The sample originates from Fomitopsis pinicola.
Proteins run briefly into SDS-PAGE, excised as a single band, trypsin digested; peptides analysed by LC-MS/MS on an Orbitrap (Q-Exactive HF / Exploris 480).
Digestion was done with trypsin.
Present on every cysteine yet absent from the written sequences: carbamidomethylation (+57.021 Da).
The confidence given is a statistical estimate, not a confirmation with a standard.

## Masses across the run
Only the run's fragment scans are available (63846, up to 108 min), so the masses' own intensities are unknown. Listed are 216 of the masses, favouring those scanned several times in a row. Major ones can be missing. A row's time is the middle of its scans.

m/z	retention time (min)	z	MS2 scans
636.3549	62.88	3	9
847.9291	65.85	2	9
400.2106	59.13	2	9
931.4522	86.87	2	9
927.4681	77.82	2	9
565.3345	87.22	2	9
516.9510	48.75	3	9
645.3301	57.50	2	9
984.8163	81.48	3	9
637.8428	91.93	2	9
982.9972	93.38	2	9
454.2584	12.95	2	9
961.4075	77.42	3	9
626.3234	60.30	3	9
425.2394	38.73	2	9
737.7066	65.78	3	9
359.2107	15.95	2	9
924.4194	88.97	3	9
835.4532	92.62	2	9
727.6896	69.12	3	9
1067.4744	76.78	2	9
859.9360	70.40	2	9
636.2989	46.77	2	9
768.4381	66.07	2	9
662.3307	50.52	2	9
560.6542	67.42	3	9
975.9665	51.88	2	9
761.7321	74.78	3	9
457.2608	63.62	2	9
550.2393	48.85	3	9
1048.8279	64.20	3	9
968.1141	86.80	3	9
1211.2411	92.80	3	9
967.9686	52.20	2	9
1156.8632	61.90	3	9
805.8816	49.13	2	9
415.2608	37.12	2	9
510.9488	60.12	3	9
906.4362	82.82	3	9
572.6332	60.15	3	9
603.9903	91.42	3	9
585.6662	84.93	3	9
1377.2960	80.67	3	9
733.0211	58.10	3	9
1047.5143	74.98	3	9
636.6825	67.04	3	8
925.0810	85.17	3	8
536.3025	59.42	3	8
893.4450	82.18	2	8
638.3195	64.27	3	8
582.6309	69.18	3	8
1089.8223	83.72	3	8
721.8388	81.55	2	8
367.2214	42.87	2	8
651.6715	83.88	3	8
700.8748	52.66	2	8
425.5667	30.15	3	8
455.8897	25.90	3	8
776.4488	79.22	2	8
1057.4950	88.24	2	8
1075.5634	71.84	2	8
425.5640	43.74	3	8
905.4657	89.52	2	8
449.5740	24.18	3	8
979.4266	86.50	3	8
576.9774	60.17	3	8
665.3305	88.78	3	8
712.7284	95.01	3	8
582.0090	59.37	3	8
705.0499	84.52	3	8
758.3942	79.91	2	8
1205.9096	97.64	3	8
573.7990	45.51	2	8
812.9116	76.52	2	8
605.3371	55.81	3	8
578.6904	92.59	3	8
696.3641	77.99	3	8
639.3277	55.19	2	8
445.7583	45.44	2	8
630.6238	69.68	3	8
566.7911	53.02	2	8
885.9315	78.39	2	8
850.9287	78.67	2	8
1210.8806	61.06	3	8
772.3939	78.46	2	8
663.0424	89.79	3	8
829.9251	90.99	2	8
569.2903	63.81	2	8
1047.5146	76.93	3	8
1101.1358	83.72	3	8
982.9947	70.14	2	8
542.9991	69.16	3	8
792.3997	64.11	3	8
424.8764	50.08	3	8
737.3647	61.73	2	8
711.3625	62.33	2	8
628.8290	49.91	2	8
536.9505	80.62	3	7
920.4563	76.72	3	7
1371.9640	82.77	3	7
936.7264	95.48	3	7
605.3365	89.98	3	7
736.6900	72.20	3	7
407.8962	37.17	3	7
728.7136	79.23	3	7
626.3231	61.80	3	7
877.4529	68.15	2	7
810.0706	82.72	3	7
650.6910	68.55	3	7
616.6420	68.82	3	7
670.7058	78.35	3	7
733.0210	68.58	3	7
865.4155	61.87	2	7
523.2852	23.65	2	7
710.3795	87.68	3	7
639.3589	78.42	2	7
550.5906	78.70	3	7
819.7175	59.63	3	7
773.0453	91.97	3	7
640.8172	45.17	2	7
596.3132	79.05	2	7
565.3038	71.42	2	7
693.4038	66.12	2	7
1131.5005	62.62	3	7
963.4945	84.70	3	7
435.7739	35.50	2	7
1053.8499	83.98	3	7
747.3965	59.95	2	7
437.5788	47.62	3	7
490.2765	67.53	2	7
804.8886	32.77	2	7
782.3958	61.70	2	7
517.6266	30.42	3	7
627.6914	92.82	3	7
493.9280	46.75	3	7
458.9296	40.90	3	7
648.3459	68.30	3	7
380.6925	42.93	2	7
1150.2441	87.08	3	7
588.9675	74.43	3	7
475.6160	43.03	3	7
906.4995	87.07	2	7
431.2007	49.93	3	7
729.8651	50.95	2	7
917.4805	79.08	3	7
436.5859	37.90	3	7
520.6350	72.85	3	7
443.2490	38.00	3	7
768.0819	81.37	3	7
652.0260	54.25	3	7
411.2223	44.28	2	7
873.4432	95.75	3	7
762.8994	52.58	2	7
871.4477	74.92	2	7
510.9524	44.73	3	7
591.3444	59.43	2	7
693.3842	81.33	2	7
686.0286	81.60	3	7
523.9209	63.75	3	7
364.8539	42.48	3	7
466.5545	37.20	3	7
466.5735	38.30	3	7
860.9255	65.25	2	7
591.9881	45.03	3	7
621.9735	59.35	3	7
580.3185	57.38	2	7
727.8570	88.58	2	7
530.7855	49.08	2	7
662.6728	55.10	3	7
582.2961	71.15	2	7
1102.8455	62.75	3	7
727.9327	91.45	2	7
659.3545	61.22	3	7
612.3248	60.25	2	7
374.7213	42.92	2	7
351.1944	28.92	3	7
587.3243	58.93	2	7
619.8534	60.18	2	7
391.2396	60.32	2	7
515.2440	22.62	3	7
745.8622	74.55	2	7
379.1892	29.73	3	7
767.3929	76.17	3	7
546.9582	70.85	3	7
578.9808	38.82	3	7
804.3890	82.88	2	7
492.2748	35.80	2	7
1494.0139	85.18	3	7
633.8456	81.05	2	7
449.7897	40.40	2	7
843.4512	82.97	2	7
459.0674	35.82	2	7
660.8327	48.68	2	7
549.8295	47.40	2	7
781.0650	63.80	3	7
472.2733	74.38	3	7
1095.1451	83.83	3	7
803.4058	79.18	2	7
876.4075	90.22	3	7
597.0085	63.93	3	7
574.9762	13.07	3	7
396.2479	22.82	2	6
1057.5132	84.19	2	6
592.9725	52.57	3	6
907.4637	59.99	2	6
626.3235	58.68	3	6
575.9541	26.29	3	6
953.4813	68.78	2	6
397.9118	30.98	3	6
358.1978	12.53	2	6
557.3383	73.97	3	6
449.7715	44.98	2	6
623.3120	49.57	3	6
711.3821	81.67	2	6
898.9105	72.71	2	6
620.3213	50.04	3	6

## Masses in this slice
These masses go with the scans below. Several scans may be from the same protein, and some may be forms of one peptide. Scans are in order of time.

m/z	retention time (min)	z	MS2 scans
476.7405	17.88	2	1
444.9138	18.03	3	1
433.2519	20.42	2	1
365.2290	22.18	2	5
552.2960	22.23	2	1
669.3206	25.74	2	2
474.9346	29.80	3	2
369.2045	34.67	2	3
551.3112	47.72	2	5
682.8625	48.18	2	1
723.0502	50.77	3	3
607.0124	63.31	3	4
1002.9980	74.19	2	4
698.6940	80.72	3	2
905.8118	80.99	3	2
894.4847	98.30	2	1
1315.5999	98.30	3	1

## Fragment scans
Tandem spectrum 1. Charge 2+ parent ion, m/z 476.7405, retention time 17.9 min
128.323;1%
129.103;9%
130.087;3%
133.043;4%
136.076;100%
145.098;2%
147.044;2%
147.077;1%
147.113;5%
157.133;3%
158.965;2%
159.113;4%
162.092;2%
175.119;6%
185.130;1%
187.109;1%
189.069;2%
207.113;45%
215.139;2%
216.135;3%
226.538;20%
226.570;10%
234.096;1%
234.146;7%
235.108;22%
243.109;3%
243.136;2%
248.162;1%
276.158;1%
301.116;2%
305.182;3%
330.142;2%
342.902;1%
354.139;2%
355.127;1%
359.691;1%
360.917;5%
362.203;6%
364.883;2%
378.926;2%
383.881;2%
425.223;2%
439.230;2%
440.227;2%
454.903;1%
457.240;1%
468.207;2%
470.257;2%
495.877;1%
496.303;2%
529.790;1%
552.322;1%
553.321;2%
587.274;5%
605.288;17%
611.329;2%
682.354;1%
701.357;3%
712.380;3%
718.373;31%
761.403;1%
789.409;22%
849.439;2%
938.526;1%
Fragment ions: y1 +K at 147.11 | y2 +S at 234.15 | y3 +A at 305.18 | y4 +G at 362.20 | y6 +EN at 605.29 | y7 +L at 718.37 | y7(2+) at 359.69 | y8 +A at 789.41 | b2 +YA at 235.11 | y1-18 at 129.10 | y1-17 at 130.09 | y2-18 at 216.14 | y6-18 at 587.27 | a2 at 207.11 | int(AL-28) at 157.13 | int(AL) at 185.13 | int(LE-28) at 215.14 | int(NGA) at 243.11 | int(LE) at 243.14 | int(ENG) at 301.12 | int(NGAS) at 330.14 | imm(Y) at 136.08
Top candidate: YALENGASK
Estimated confidence: 99%
Protein: Phosphoglycerate kinase (FOMPIDRAFT_1029596, S8EB38, Fomitopsis schrenkii)

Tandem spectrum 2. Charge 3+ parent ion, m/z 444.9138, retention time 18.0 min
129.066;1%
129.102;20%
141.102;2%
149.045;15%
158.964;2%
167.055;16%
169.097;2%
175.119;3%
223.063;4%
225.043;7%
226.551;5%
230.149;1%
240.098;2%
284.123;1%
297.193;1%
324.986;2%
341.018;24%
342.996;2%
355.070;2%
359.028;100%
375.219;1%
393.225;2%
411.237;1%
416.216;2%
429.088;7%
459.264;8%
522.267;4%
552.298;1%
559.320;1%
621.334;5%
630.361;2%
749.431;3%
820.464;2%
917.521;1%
Fragment ions: y1 +R at 175.12 | y3 +AF at 393.23 | y4 +E at 522.27 | y5 +V at 621.33 | y6 +K at 749.43 | y6(2+) at 375.22 | y7 +A at 820.46 | y8 +P at 917.52 | y8(2+) at 459.26 | y10(2+) +AD at 552.30 | b2 +TK at 230.15 | b4 +AD at 416.22
Top candidate: TKADPAKVEAFR
Estimated confidence: 90%
Protein: Phosphoglycerate kinase (FOMPIDRAFT_1029596, S8EB38, Fomitopsis schrenkii)

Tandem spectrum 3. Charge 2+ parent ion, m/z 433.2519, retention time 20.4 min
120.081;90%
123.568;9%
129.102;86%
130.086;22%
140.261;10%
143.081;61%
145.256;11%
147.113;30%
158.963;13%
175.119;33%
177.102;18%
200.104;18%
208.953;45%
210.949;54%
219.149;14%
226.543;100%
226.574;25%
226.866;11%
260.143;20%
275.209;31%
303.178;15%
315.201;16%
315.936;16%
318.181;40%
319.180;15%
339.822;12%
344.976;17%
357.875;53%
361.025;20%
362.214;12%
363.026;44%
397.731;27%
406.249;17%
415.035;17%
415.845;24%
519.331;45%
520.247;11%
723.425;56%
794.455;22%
Fragment ions: y1 +K at 147.11 | y2 +K at 275.21 | y3 +M at 406.25 | y4 +L at 519.33 | y6 +GF at 723.43 | y6(2+) at 362.21 | y7 +A at 794.46 | y7(2+) at 397.73 | b2 +AA at 143.08 | b3 +G at 200.10 | y1-18 at 129.10 | y1-17 at 130.09 | int(GFL) at 318.18 | imm(F) at 120.08
Top candidate: AAGFLMKK
Estimated confidence: 99%
Protein: Phosphoglycerate kinase (FOMPIDRAFT_1029596, S8EB38, Fomitopsis schrenkii)

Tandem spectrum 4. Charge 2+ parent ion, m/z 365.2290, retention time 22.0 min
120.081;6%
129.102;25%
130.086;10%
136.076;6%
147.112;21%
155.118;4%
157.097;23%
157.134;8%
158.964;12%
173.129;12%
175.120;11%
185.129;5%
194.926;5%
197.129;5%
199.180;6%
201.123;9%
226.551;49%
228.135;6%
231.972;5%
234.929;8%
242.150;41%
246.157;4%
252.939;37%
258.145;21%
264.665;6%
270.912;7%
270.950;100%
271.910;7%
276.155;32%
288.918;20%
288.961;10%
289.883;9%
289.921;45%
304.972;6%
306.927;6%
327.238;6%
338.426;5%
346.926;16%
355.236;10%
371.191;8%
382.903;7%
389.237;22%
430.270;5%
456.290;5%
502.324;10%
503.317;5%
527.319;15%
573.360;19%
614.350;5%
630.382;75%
Fragment ions: y1 +K at 147.11 | y2 +E at 276.16 | y3 +I at 389.24 | y4 +L at 502.32 | y5 +A at 573.36 | y6 +G at 630.38 | b2 +VG at 157.10 | b3 +A at 228.14 | y1-17 at 130.09 | y2-18 at 258.15 | a2 at 129.10 | int(GAL) at 242.15 | int(GALI) at 355.24
Top candidate: VGALIEK
Estimated confidence: 99%
Protein: Phosphoglycerate kinase (FOMPIDRAFT_1029596, S8EB38, Fomitopsis schrenkii)

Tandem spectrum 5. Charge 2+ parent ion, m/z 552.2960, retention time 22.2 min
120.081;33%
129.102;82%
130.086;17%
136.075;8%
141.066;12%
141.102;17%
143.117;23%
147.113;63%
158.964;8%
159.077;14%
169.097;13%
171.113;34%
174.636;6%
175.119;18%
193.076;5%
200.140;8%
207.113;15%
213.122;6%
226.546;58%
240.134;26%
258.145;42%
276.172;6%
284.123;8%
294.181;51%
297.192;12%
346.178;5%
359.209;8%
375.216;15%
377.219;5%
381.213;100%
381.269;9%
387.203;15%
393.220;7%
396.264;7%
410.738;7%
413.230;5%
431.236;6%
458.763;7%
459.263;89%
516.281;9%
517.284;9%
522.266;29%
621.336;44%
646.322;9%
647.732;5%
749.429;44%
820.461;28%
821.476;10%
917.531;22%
Against scan 2, this peptide measures about 229.14 Da lighter. Recurring here: that scan's y3, y4, y5, y6, y6(2+), y7, y8 and y8(2+).
Fragment ions: y1 +R at 175.12 | y3 +AF at 393.22 | y4 +E at 522.27 | y5 +V at 621.34 | y6 +K at 749.43 | y6(2+) at 375.22 | y7 +A at 820.46 | y7(2+) at 410.74 | y8 +P at 917.53 | y8(2+) at 459.26 | b3 +ADP at 284.12 | a2 at 159.08 | int(PAK) at 297.19 | imm(F) at 120.08
Top candidate: ADPAKVEAFR
Estimated confidence: 99%
Protein: Phosphoglycerate kinase (FOMPIDRAFT_1029596, S8EB38, Fomitopsis schrenkii)

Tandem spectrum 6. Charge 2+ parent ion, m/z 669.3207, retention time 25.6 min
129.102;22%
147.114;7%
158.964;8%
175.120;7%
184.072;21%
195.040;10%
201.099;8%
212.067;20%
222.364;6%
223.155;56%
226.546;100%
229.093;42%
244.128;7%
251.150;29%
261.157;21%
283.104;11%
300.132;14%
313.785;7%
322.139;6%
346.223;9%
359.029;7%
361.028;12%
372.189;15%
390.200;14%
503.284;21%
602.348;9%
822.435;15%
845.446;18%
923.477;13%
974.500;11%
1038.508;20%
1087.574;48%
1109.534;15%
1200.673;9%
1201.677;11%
Fragment ions: y1 +K at 147.11 | y2 +N at 261.16 | y3 +E at 390.20 | y4 +I at 503.28 | y5 +V at 602.35 | y7 +GY at 822.44 | y8 +T at 923.48 | y9 +D at 1038.51 | y10 +A at 1109.53 | b2 +NN at 229.09 | b3 +A at 300.13 | y1-18 at 129.10 | y2-17 at 244.13 | y3-18 at 372.19 | b2-17 at 212.07 | b3-17 at 283.10 | a2 at 201.10 | int(TGY) at 322.14
Top candidate: NNADTGYVIENK
Estimated confidence: 99%
Protein: Ricin B lectin domain-containing protein (FOMPIDRAFT_82407, S8F7Y0, Fomitopsis schrenkii)

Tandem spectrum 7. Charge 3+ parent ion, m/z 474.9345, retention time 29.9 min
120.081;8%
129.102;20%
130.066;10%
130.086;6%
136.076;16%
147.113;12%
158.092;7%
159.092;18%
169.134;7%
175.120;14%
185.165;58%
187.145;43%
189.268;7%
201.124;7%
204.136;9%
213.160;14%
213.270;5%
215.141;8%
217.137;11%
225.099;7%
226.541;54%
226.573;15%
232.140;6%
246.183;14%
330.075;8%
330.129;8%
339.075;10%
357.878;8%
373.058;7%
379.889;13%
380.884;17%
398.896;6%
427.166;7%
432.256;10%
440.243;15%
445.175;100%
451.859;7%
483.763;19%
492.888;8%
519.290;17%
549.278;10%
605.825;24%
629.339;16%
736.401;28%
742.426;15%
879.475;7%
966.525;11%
Fragment ions: y1 +K at 147.11 | y2 +G at 204.14 | y6 at 629.34 | y7 +L at 742.43 | y8 +H at 879.48 | y8(2+) at 440.24 | y9 +S at 966.53 | y9(2+) at 483.76 | y10(2+) +M at 549.28 | y11(2+) +L at 605.83 | b2 +VI at 213.16 | y1-18 at 129.10 | y1-17 at 130.09 | a2 at 185.17
Top candidate: VILMSHLGRPDGK
Estimated confidence: 99%
Protein: Phosphoglycerate kinase (FOMPIDRAFT_1029596, S8EB38, Fomitopsis schrenkii)

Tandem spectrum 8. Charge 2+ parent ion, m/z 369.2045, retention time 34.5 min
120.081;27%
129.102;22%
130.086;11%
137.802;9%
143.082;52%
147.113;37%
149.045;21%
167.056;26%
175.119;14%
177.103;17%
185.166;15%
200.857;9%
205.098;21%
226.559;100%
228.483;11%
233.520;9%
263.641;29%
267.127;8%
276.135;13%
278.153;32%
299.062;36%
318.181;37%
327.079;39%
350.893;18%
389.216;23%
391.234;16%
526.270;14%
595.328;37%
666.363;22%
Relative to scan 3, this peptide measures about 128.09 Da lighter. The peaks in common include that scan's b2 and y1. Shifted by that mass: scan 3's y3 to 278.15 (y2 here), y4 to 391.23 (y3 here), y6 to 595.33 (y5 here), y7 to 666.36 (y6 here).
Fragment ions: y1 +K at 147.11 | y2 +M at 278.15 | y3 +L at 391.23 | y5 +GF at 595.33 | y6 +A at 666.36 | b2 +AA at 143.08 | y1-18 at 129.10 | y1-17 at 130.09 | int(AGF) at 276.14 | int(GFL) at 318.18 | int(AGFL) at 389.22 | imm(F) at 120.08
Top candidate: AAGFLMK
Estimated confidence: 99%
Protein: Phosphoglycerate kinase (FOMPIDRAFT_1029596, S8EB38, Fomitopsis schrenkii)

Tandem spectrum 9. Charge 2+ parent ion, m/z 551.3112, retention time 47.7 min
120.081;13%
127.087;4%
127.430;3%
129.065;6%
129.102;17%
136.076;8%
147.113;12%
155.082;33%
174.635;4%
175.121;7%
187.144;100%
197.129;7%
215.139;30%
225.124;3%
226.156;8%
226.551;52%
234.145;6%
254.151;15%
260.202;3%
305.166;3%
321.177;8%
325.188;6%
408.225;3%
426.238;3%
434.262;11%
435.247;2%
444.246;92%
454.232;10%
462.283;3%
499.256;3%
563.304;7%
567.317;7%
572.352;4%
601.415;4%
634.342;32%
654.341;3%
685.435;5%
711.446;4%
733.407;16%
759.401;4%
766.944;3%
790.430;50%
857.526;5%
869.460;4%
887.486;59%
Fragment ions: y1 +K at 147.11 | y2 +S at 234.15 | y3 +S at 321.18 | y4 +L at 434.26 | y5 +E at 563.30 | y6 +A at 634.34 | y7 +V at 733.41 | y8 +G at 790.43 | y9 +P at 887.49 | y9(2+) at 444.25 | b2 +TL at 215.14 | y1-18 at 129.10 | b2-18 at 197.13 | a2 at 187.14 | int(PG-28) at 127.09 | int(PG) at 155.08 | int(PGV) at 254.15 | int(PGVA) at 325.19 | int(PGVAE) at 454.23 | int(PGVAEL) at 567.32
Top candidate: TLPGVAELSSK
Estimated confidence: 99%
Protein: Phosphoglycerate kinase (FOMPIDRAFT_1029596, S8EB38, Fomitopsis schrenkii)

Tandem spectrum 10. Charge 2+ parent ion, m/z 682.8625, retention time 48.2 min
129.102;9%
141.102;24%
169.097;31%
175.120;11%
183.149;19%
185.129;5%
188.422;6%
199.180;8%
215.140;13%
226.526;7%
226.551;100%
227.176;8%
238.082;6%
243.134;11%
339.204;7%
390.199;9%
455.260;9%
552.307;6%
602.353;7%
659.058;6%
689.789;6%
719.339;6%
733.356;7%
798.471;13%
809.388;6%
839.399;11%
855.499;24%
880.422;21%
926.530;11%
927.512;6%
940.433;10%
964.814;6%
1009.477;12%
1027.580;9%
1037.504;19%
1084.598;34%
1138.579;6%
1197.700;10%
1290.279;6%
Fragment ions: y1 +R at 175.12 | y8 at 839.40 | y10 +PT at 1037.50 | b2 +IL at 227.18 | a2 at 199.18
Top candidate: ILTPTGFATSNSR
Estimated confidence: 45%
Next best: LLTPTGFATSNSR 45%
Protein: SigF-like NTF2-like domain-containing protein (FOMPIDRAFT_1133913, S8DTV6, Fomitopsis schrenkii)

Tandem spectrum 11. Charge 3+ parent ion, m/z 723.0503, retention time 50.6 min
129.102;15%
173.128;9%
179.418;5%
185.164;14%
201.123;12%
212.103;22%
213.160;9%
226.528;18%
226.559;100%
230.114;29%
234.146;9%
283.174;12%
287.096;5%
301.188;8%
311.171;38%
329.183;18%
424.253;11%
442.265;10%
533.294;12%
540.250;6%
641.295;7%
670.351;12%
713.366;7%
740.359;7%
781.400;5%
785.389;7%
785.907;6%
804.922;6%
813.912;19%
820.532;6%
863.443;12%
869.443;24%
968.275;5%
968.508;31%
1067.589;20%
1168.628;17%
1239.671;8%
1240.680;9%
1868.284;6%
Fragment ions: y2 +SK at 234.15 | y5 +GLE at 533.29 | y6 +H at 670.35 | y8 +AQ at 869.44 | y9 +V at 968.51 | y10 +V at 1067.59 | y11 +T at 1168.63 | y12 +A at 1239.67 | y16(2+) at 785.39 | y17(2+) +G at 813.91 | y18(2+) +V at 863.44 | b3 +GAT at 230.11 | b4 +V at 329.18 | b5 +I at 442.27 | y1-18 at 129.10 | b3-18 at 212.10 | b4-18 at 311.17 | b5-18 at 424.25 | a4 at 301.19 | int(TV-28) at 173.13 | int(VI-28) at 185.16 | int(TV) at 201.12 | int(VI) at 213.16 | y12 iso1 at 1240.68
Top candidate: GATVIVGGGDTATVVAQHGLESK
Estimated confidence: 99%
Protein: Phosphoglycerate kinase (FOMPIDRAFT_1029596, S8EB38, Fomitopsis schrenkii)

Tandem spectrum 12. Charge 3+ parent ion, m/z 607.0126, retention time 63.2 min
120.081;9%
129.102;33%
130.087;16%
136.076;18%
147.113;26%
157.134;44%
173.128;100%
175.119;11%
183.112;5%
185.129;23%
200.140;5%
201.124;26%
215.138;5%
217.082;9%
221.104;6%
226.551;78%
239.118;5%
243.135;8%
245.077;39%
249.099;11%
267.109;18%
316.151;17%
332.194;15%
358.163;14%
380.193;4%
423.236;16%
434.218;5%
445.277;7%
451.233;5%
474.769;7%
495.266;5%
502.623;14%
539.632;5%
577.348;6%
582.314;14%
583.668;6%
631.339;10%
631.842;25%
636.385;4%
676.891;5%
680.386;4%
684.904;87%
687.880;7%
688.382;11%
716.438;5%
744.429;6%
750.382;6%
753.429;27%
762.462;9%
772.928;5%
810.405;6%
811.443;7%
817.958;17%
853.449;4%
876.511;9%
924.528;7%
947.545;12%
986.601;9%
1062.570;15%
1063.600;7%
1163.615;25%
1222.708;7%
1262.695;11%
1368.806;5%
Fragment ions: y1 +K at 147.11 | y4 +GGA at 332.19 | y5 +L at 445.28 | y10 at 986.60 | y12(2+) +ER at 636.39 | y13 +P at 1368.81 | y13(2+) at 684.90 | y14(2+) +H at 753.43 | y14(3+) at 502.62 | y15(2+) +E at 817.96 | b2 +AL at 185.13 | b4 +EH at 451.23 | b11(2+) at 631.34 | b12(2+) +I at 687.88 | b13(2+) +L at 744.43 | b14(2+) +G at 772.93 | y1-18 at 129.10 | y1-17 at 130.09 | y2-18 at 200.14 | y2-17 at 201.12 | a2 at 157.13 | a4 at 423.24 | int(LEH) at 380.19 | imm(F) at 120.08 | b12(2+) iso1 at 688.38
Top candidate: ALEHPERPFLAILGGAK
Estimated confidence: 99%
Protein: Phosphoglycerate kinase (FOMPIDRAFT_1029596, S8EB38, Fomitopsis schrenkii)

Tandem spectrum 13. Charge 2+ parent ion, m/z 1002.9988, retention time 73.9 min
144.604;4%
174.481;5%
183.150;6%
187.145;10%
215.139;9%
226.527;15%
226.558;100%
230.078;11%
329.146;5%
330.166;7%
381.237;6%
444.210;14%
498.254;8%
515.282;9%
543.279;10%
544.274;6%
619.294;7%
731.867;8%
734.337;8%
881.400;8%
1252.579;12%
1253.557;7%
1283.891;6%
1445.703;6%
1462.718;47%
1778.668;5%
Fragment ions: y7 at 734.34 | y8 +F at 881.40 | y12 at 1252.58 | y14 +PI at 1462.72 | y14(2+) at 731.87 | b2 +TL at 215.14 | b3 +D at 330.17 | b4 +N at 444.21 | b5 +V at 543.28 | y14-17 at 1445.70 | a2 at 187.15 | a5 at 515.28 | int(DN) at 230.08 | int(DNV) at 329.15
Top candidate: TLDNVPIGNSLFDQAGSEK
Estimated confidence: 90%
Protein: Phosphoglycerate kinase (FOMPIDRAFT_1029596, S8EB38, Fomitopsis schrenkii)

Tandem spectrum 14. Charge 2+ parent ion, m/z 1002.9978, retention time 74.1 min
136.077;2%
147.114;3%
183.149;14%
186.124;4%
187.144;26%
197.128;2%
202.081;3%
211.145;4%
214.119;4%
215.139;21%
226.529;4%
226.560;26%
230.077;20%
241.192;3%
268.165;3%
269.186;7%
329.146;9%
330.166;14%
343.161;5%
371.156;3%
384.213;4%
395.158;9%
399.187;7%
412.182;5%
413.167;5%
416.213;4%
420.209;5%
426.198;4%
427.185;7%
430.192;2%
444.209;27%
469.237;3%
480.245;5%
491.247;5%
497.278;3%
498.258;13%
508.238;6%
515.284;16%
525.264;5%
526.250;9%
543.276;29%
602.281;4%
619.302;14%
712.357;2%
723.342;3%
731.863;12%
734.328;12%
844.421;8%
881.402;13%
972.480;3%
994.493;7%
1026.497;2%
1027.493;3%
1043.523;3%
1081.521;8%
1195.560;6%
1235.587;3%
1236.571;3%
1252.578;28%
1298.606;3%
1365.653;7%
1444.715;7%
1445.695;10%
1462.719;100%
Same precursor as scan 13 and at about the same time. The peaks in common include that scan's b3, b4, b5, y7, y8, y12, y14 and y14(2+).
Fragment ions: y1 +K at 147.11 | y4 +GSE at 420.21 | y5 +A at 491.25 | y6 +Q at 619.30 | y7 +D at 734.33 | y8 +F at 881.40 | y9 +L at 994.49 | y10 +S at 1081.52 | y11 +N at 1195.56 | y12 +G at 1252.58 | y13 +I at 1365.65 | y14 +P at 1462.72 | y14(2+) at 731.86 | b2 +TL at 215.14 | b3 +D at 330.17 | b4 +N at 444.21 | b5 +V at 543.28 | y6-17 at 602.28 | y14-18 at 1444.72 | y14-17 at 1445.70 | y14-17(2+) at 723.34 | b2-18 at 197.13 | b4-18 at 426.20 | b4-17 at 427.19 | b5-18 at 525.26 | b5-17 at 526.25 | a2 at 187.14 | a4 at 416.21 | a5 at 515.28 | int(PI-28) at 183.15 | int(NV-28) at 186.12 | int(NS) at 202.08 | int(PI) at 211.15 | int(NV) at 214.12 | int(DN) at 230.08 | int(PIG) at 268.17 | int(DNV) at 329.15 | int(LDN) at 343.16 | int(PIGNS) at 469.24
Top candidate: TLDNVPIGNSLFDQAGSEK
Estimated confidence: 99%
Protein: Phosphoglycerate kinase (FOMPIDRAFT_1029596, S8EB38, Fomitopsis schrenkii)

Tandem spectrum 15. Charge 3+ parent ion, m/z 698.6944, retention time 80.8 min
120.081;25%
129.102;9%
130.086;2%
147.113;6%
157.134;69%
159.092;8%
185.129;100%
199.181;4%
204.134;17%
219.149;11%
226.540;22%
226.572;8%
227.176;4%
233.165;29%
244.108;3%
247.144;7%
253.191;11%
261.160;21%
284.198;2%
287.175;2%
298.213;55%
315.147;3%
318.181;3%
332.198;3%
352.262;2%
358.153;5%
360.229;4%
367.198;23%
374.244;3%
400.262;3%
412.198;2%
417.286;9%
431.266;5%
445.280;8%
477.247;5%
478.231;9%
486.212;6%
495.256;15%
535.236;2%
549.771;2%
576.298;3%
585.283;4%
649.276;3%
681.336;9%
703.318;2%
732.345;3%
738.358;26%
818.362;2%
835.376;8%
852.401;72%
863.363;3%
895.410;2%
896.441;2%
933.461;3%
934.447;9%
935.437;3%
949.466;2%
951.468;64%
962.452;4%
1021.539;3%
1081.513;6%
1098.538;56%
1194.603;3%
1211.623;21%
Fragment ions: no ion series assigned
Top candidate: unidentified
Several fragments fit a peptide of similar m/z: ALLFVNGWQYGK, charge 2, m/z 698.37; its peaks: y1 at 147.11 | b2 at 185.13 | y2 at 204.13 | b3 at 298.21 | y3 at 367.20 | b4 at 445.28 | y4 at 495.26 | y5 at 681.34 | y6 at 738.36 | y7 at 852.40 | y8 at 951.47 | y9 at 1098.54 | y10 at 1211.62

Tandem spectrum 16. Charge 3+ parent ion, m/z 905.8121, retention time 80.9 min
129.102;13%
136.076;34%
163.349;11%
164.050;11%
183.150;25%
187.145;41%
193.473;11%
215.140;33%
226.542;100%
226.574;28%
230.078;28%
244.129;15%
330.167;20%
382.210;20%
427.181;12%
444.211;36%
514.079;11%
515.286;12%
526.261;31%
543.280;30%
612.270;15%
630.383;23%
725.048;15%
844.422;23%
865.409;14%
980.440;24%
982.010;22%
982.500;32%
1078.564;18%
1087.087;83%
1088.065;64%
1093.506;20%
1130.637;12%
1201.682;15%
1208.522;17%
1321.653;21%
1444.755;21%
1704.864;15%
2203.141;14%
Compared with scan 13, this peptide measures about 710.43 Da heavier. Recurring here: that scan's b2, b3, b4 and b5. Moved by the same mass, divided by the ion's charge: scan 13's y7 to 1444.76 (y14 here), y14(2+) to 1087.09 (y21(2+) here).
Fragment ions: y6 at 630.38 | y11 at 1130.64 | y12 +A at 1201.68 | y14 +DQ at 1444.76 | y19(2+) at 982.01 | y21(2+) +PI at 1087.09 | b2 +TL at 215.14 | b3 +D at 330.17 | b4 +N at 444.21 | b5 +V at 543.28 | y1-18 at 129.10 | y21-17(2+) at 1078.56 | b4-17 at 427.18 | a2 at 187.15 | a5 at 515.29 | int(PIGN) at 382.21
Top candidate: TLDNVPIGNSLFDQAGSEKVGALIEK
Estimated confidence: 90%
Protein: Phosphoglycerate kinase (FOMPIDRAFT_1029596, S8EB38, Fomitopsis schrenkii)

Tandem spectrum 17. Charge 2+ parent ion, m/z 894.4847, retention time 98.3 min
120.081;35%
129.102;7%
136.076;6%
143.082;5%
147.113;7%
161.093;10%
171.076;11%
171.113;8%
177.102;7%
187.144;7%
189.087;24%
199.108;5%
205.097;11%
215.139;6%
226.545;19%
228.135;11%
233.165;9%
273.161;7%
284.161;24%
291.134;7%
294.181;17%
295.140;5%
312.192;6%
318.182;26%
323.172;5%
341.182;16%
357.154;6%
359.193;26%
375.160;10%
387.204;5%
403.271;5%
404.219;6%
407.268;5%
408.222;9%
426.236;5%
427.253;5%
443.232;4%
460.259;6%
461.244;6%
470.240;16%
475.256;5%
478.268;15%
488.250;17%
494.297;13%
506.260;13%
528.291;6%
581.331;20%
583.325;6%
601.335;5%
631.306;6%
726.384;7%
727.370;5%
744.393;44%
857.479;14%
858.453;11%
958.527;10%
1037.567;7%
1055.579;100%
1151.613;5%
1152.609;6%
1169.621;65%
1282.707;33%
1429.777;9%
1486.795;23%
Fragment ions: y1 +K at 147.11 | y2 +F at 294.18 | y3 +L at 407.27 | y4 +S at 494.30 | y5 +S at 581.33 | y6 +Y at 744.39 | y7 +I at 857.48 | y8 +T at 958.53 | y9 +P at 1055.58 | y9(2+) at 528.29 | y10 +N at 1169.62 | y11 +I at 1282.71 | y12 +F at 1429.78 | y13 +G at 1486.80 | b2 +ST at 189.09 | b4 +IG at 359.19 | b5 +F at 506.26 | y1-18 at 129.10 | y6-18 at 726.38 | y6-17 at 727.37 | y9-18 at 1037.57 | y10-18 at 1151.61 | b2-18 at 171.08 | b3-18 at 284.16 | b4-18 at 341.18 | b5-18 at 488.25 | b6-18 at 601.34 | a2 at 161.09 | a5 at 478.27 | int(IG) at 171.11 | int(GF-28) at 177.10 | int(TI-28) at 187.14 | int(PT) at 199.11 | int(GF) at 205.10 | int(TI) at 215.14 | int(IN) at 228.14 | int(PTI) at 312.19 | int(IGF) at 318.18 | int(INPT) at 426.24 | int(PTIY) at 475.26 | imm(F) at 120.08 | imm(Y) at 136.08 | y10-18 iso1 at 1152.61
Top candidate: STIGFINPTIYSSLFK
Estimated confidence: 99%
Protein: tripeptidyl-peptidase II (FOMPIDRAFT_1025983, S8DUL5, Fomitopsis schrenkii)

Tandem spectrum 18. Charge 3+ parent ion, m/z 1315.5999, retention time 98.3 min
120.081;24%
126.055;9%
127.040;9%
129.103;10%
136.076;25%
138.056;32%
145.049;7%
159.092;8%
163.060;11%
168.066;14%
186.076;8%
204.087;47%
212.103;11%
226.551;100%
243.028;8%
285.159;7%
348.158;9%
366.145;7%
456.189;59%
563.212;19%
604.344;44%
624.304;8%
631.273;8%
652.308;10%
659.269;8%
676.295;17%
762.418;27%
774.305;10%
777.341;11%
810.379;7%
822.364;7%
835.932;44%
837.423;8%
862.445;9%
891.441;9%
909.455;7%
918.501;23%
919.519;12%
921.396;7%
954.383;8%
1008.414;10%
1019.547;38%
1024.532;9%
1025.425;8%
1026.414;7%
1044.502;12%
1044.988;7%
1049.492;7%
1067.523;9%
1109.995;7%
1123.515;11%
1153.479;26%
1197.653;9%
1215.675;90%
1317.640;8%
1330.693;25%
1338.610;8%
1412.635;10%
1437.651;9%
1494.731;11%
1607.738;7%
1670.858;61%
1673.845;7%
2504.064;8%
Fragment ions: y5 at 604.34 | y7 +GT at 762.42 | y9 +GV at 918.50 | y10 +T at 1019.55 | y12 +PV at 1215.68 | y13 +D at 1330.69 | y16 +PGW at 1670.86 | y16(2+) at 835.93 | b5 at 563.21 | b6 +I at 676.30 | b7 +T at 777.34 | b9 +SG at 921.40 | b10 +S at 1008.41 | y1-18 at 129.10 | y12-18 at 1197.65 | y17-17(2+) at 891.44 | b6-17 at 659.27 | int(NP) at 212.10 | int(PGWD) at 456.19 | int(PGWDPV) at 652.31 | imm(F) at 120.08 | imm(Y) at 136.08 | imm(W) at 159.09
Top candidate: DAFNDITSGSNPGCGTNGFYAQPGWDPVTGVGTPNFVK
Estimated confidence: 90%
Protein: tripeptidyl-peptidase II (FOMPIDRAFT_1025983, S8DUL5, Fomitopsis schrenkii)

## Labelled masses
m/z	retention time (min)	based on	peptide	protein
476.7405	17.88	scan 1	YALENGASK	Phosphoglycerate kinase (S8EB38)
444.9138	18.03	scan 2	TKADPAKVEAFR	Phosphoglycerate kinase (S8EB38)
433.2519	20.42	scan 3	AAGFLMKK	Phosphoglycerate kinase (S8EB38)
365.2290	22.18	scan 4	VGALIEK	Phosphoglycerate kinase (S8EB38)
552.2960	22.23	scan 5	ADPAKVEAFR	Phosphoglycerate kinase (S8EB38)
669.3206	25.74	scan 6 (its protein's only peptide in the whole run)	NNADTGYVIENK	Ricin B lectin domain-containing protein (S8F7Y0) (rests on one peptide)
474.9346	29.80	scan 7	VILMSHLGRPDGK	Phosphoglycerate kinase (S8EB38)
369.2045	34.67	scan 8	AAGFLMK	Phosphoglycerate kinase (S8EB38)
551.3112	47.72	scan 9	TLPGVAELSSK	Phosphoglycerate kinase (S8EB38)
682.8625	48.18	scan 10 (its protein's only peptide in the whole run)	ILTPTGFATSNSR (I or L uncertain)	SigF-like NTF2-like domain-containing protein (S8DTV6) (rests on one peptide)
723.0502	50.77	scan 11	GATVIVGGGDTATVVAQHGLESK	Phosphoglycerate kinase (S8EB38)
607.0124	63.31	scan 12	ALEHPERPFLAILGGAK	Phosphoglycerate kinase (S8EB38)
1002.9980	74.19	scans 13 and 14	TLDNVPIGNSLFDQAGSEK	Phosphoglycerate kinase (S8EB38)
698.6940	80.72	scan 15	no label	-
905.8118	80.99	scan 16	TLDNVPIGNSLFDQAGSEKVGALIEK	Phosphoglycerate kinase (S8EB38)
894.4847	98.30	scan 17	STIGFINPTIYSSLFK	tripeptidyl-peptidase II (S8DUL5)
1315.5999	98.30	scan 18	DAFNDITSGSNPGCGTNGFYAQPGWDPVTGVGTPNFVK	tripeptidyl-peptidase II (S8DUL5)

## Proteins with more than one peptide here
- Scans 1, 2, 3, 4, 5, 7, 8, 9, 11, 12, 13, 14 and 16: 12 peptides of Phosphoglycerate kinase (FOMPIDRAFT_1029596, S8EB38, Fomitopsis schrenkii). These scans cover residues 49-70, 139-150, 184-191, 199-215, 246-271, 365-387 and 406-416 of its 416 residues.
- Scans 17 and 18: 2 peptides of tripeptidyl-peptidase II (FOMPIDRAFT_1025983, S8DUL5, Fomitopsis schrenkii). These scans cover residues 590-643 of its 652 residues.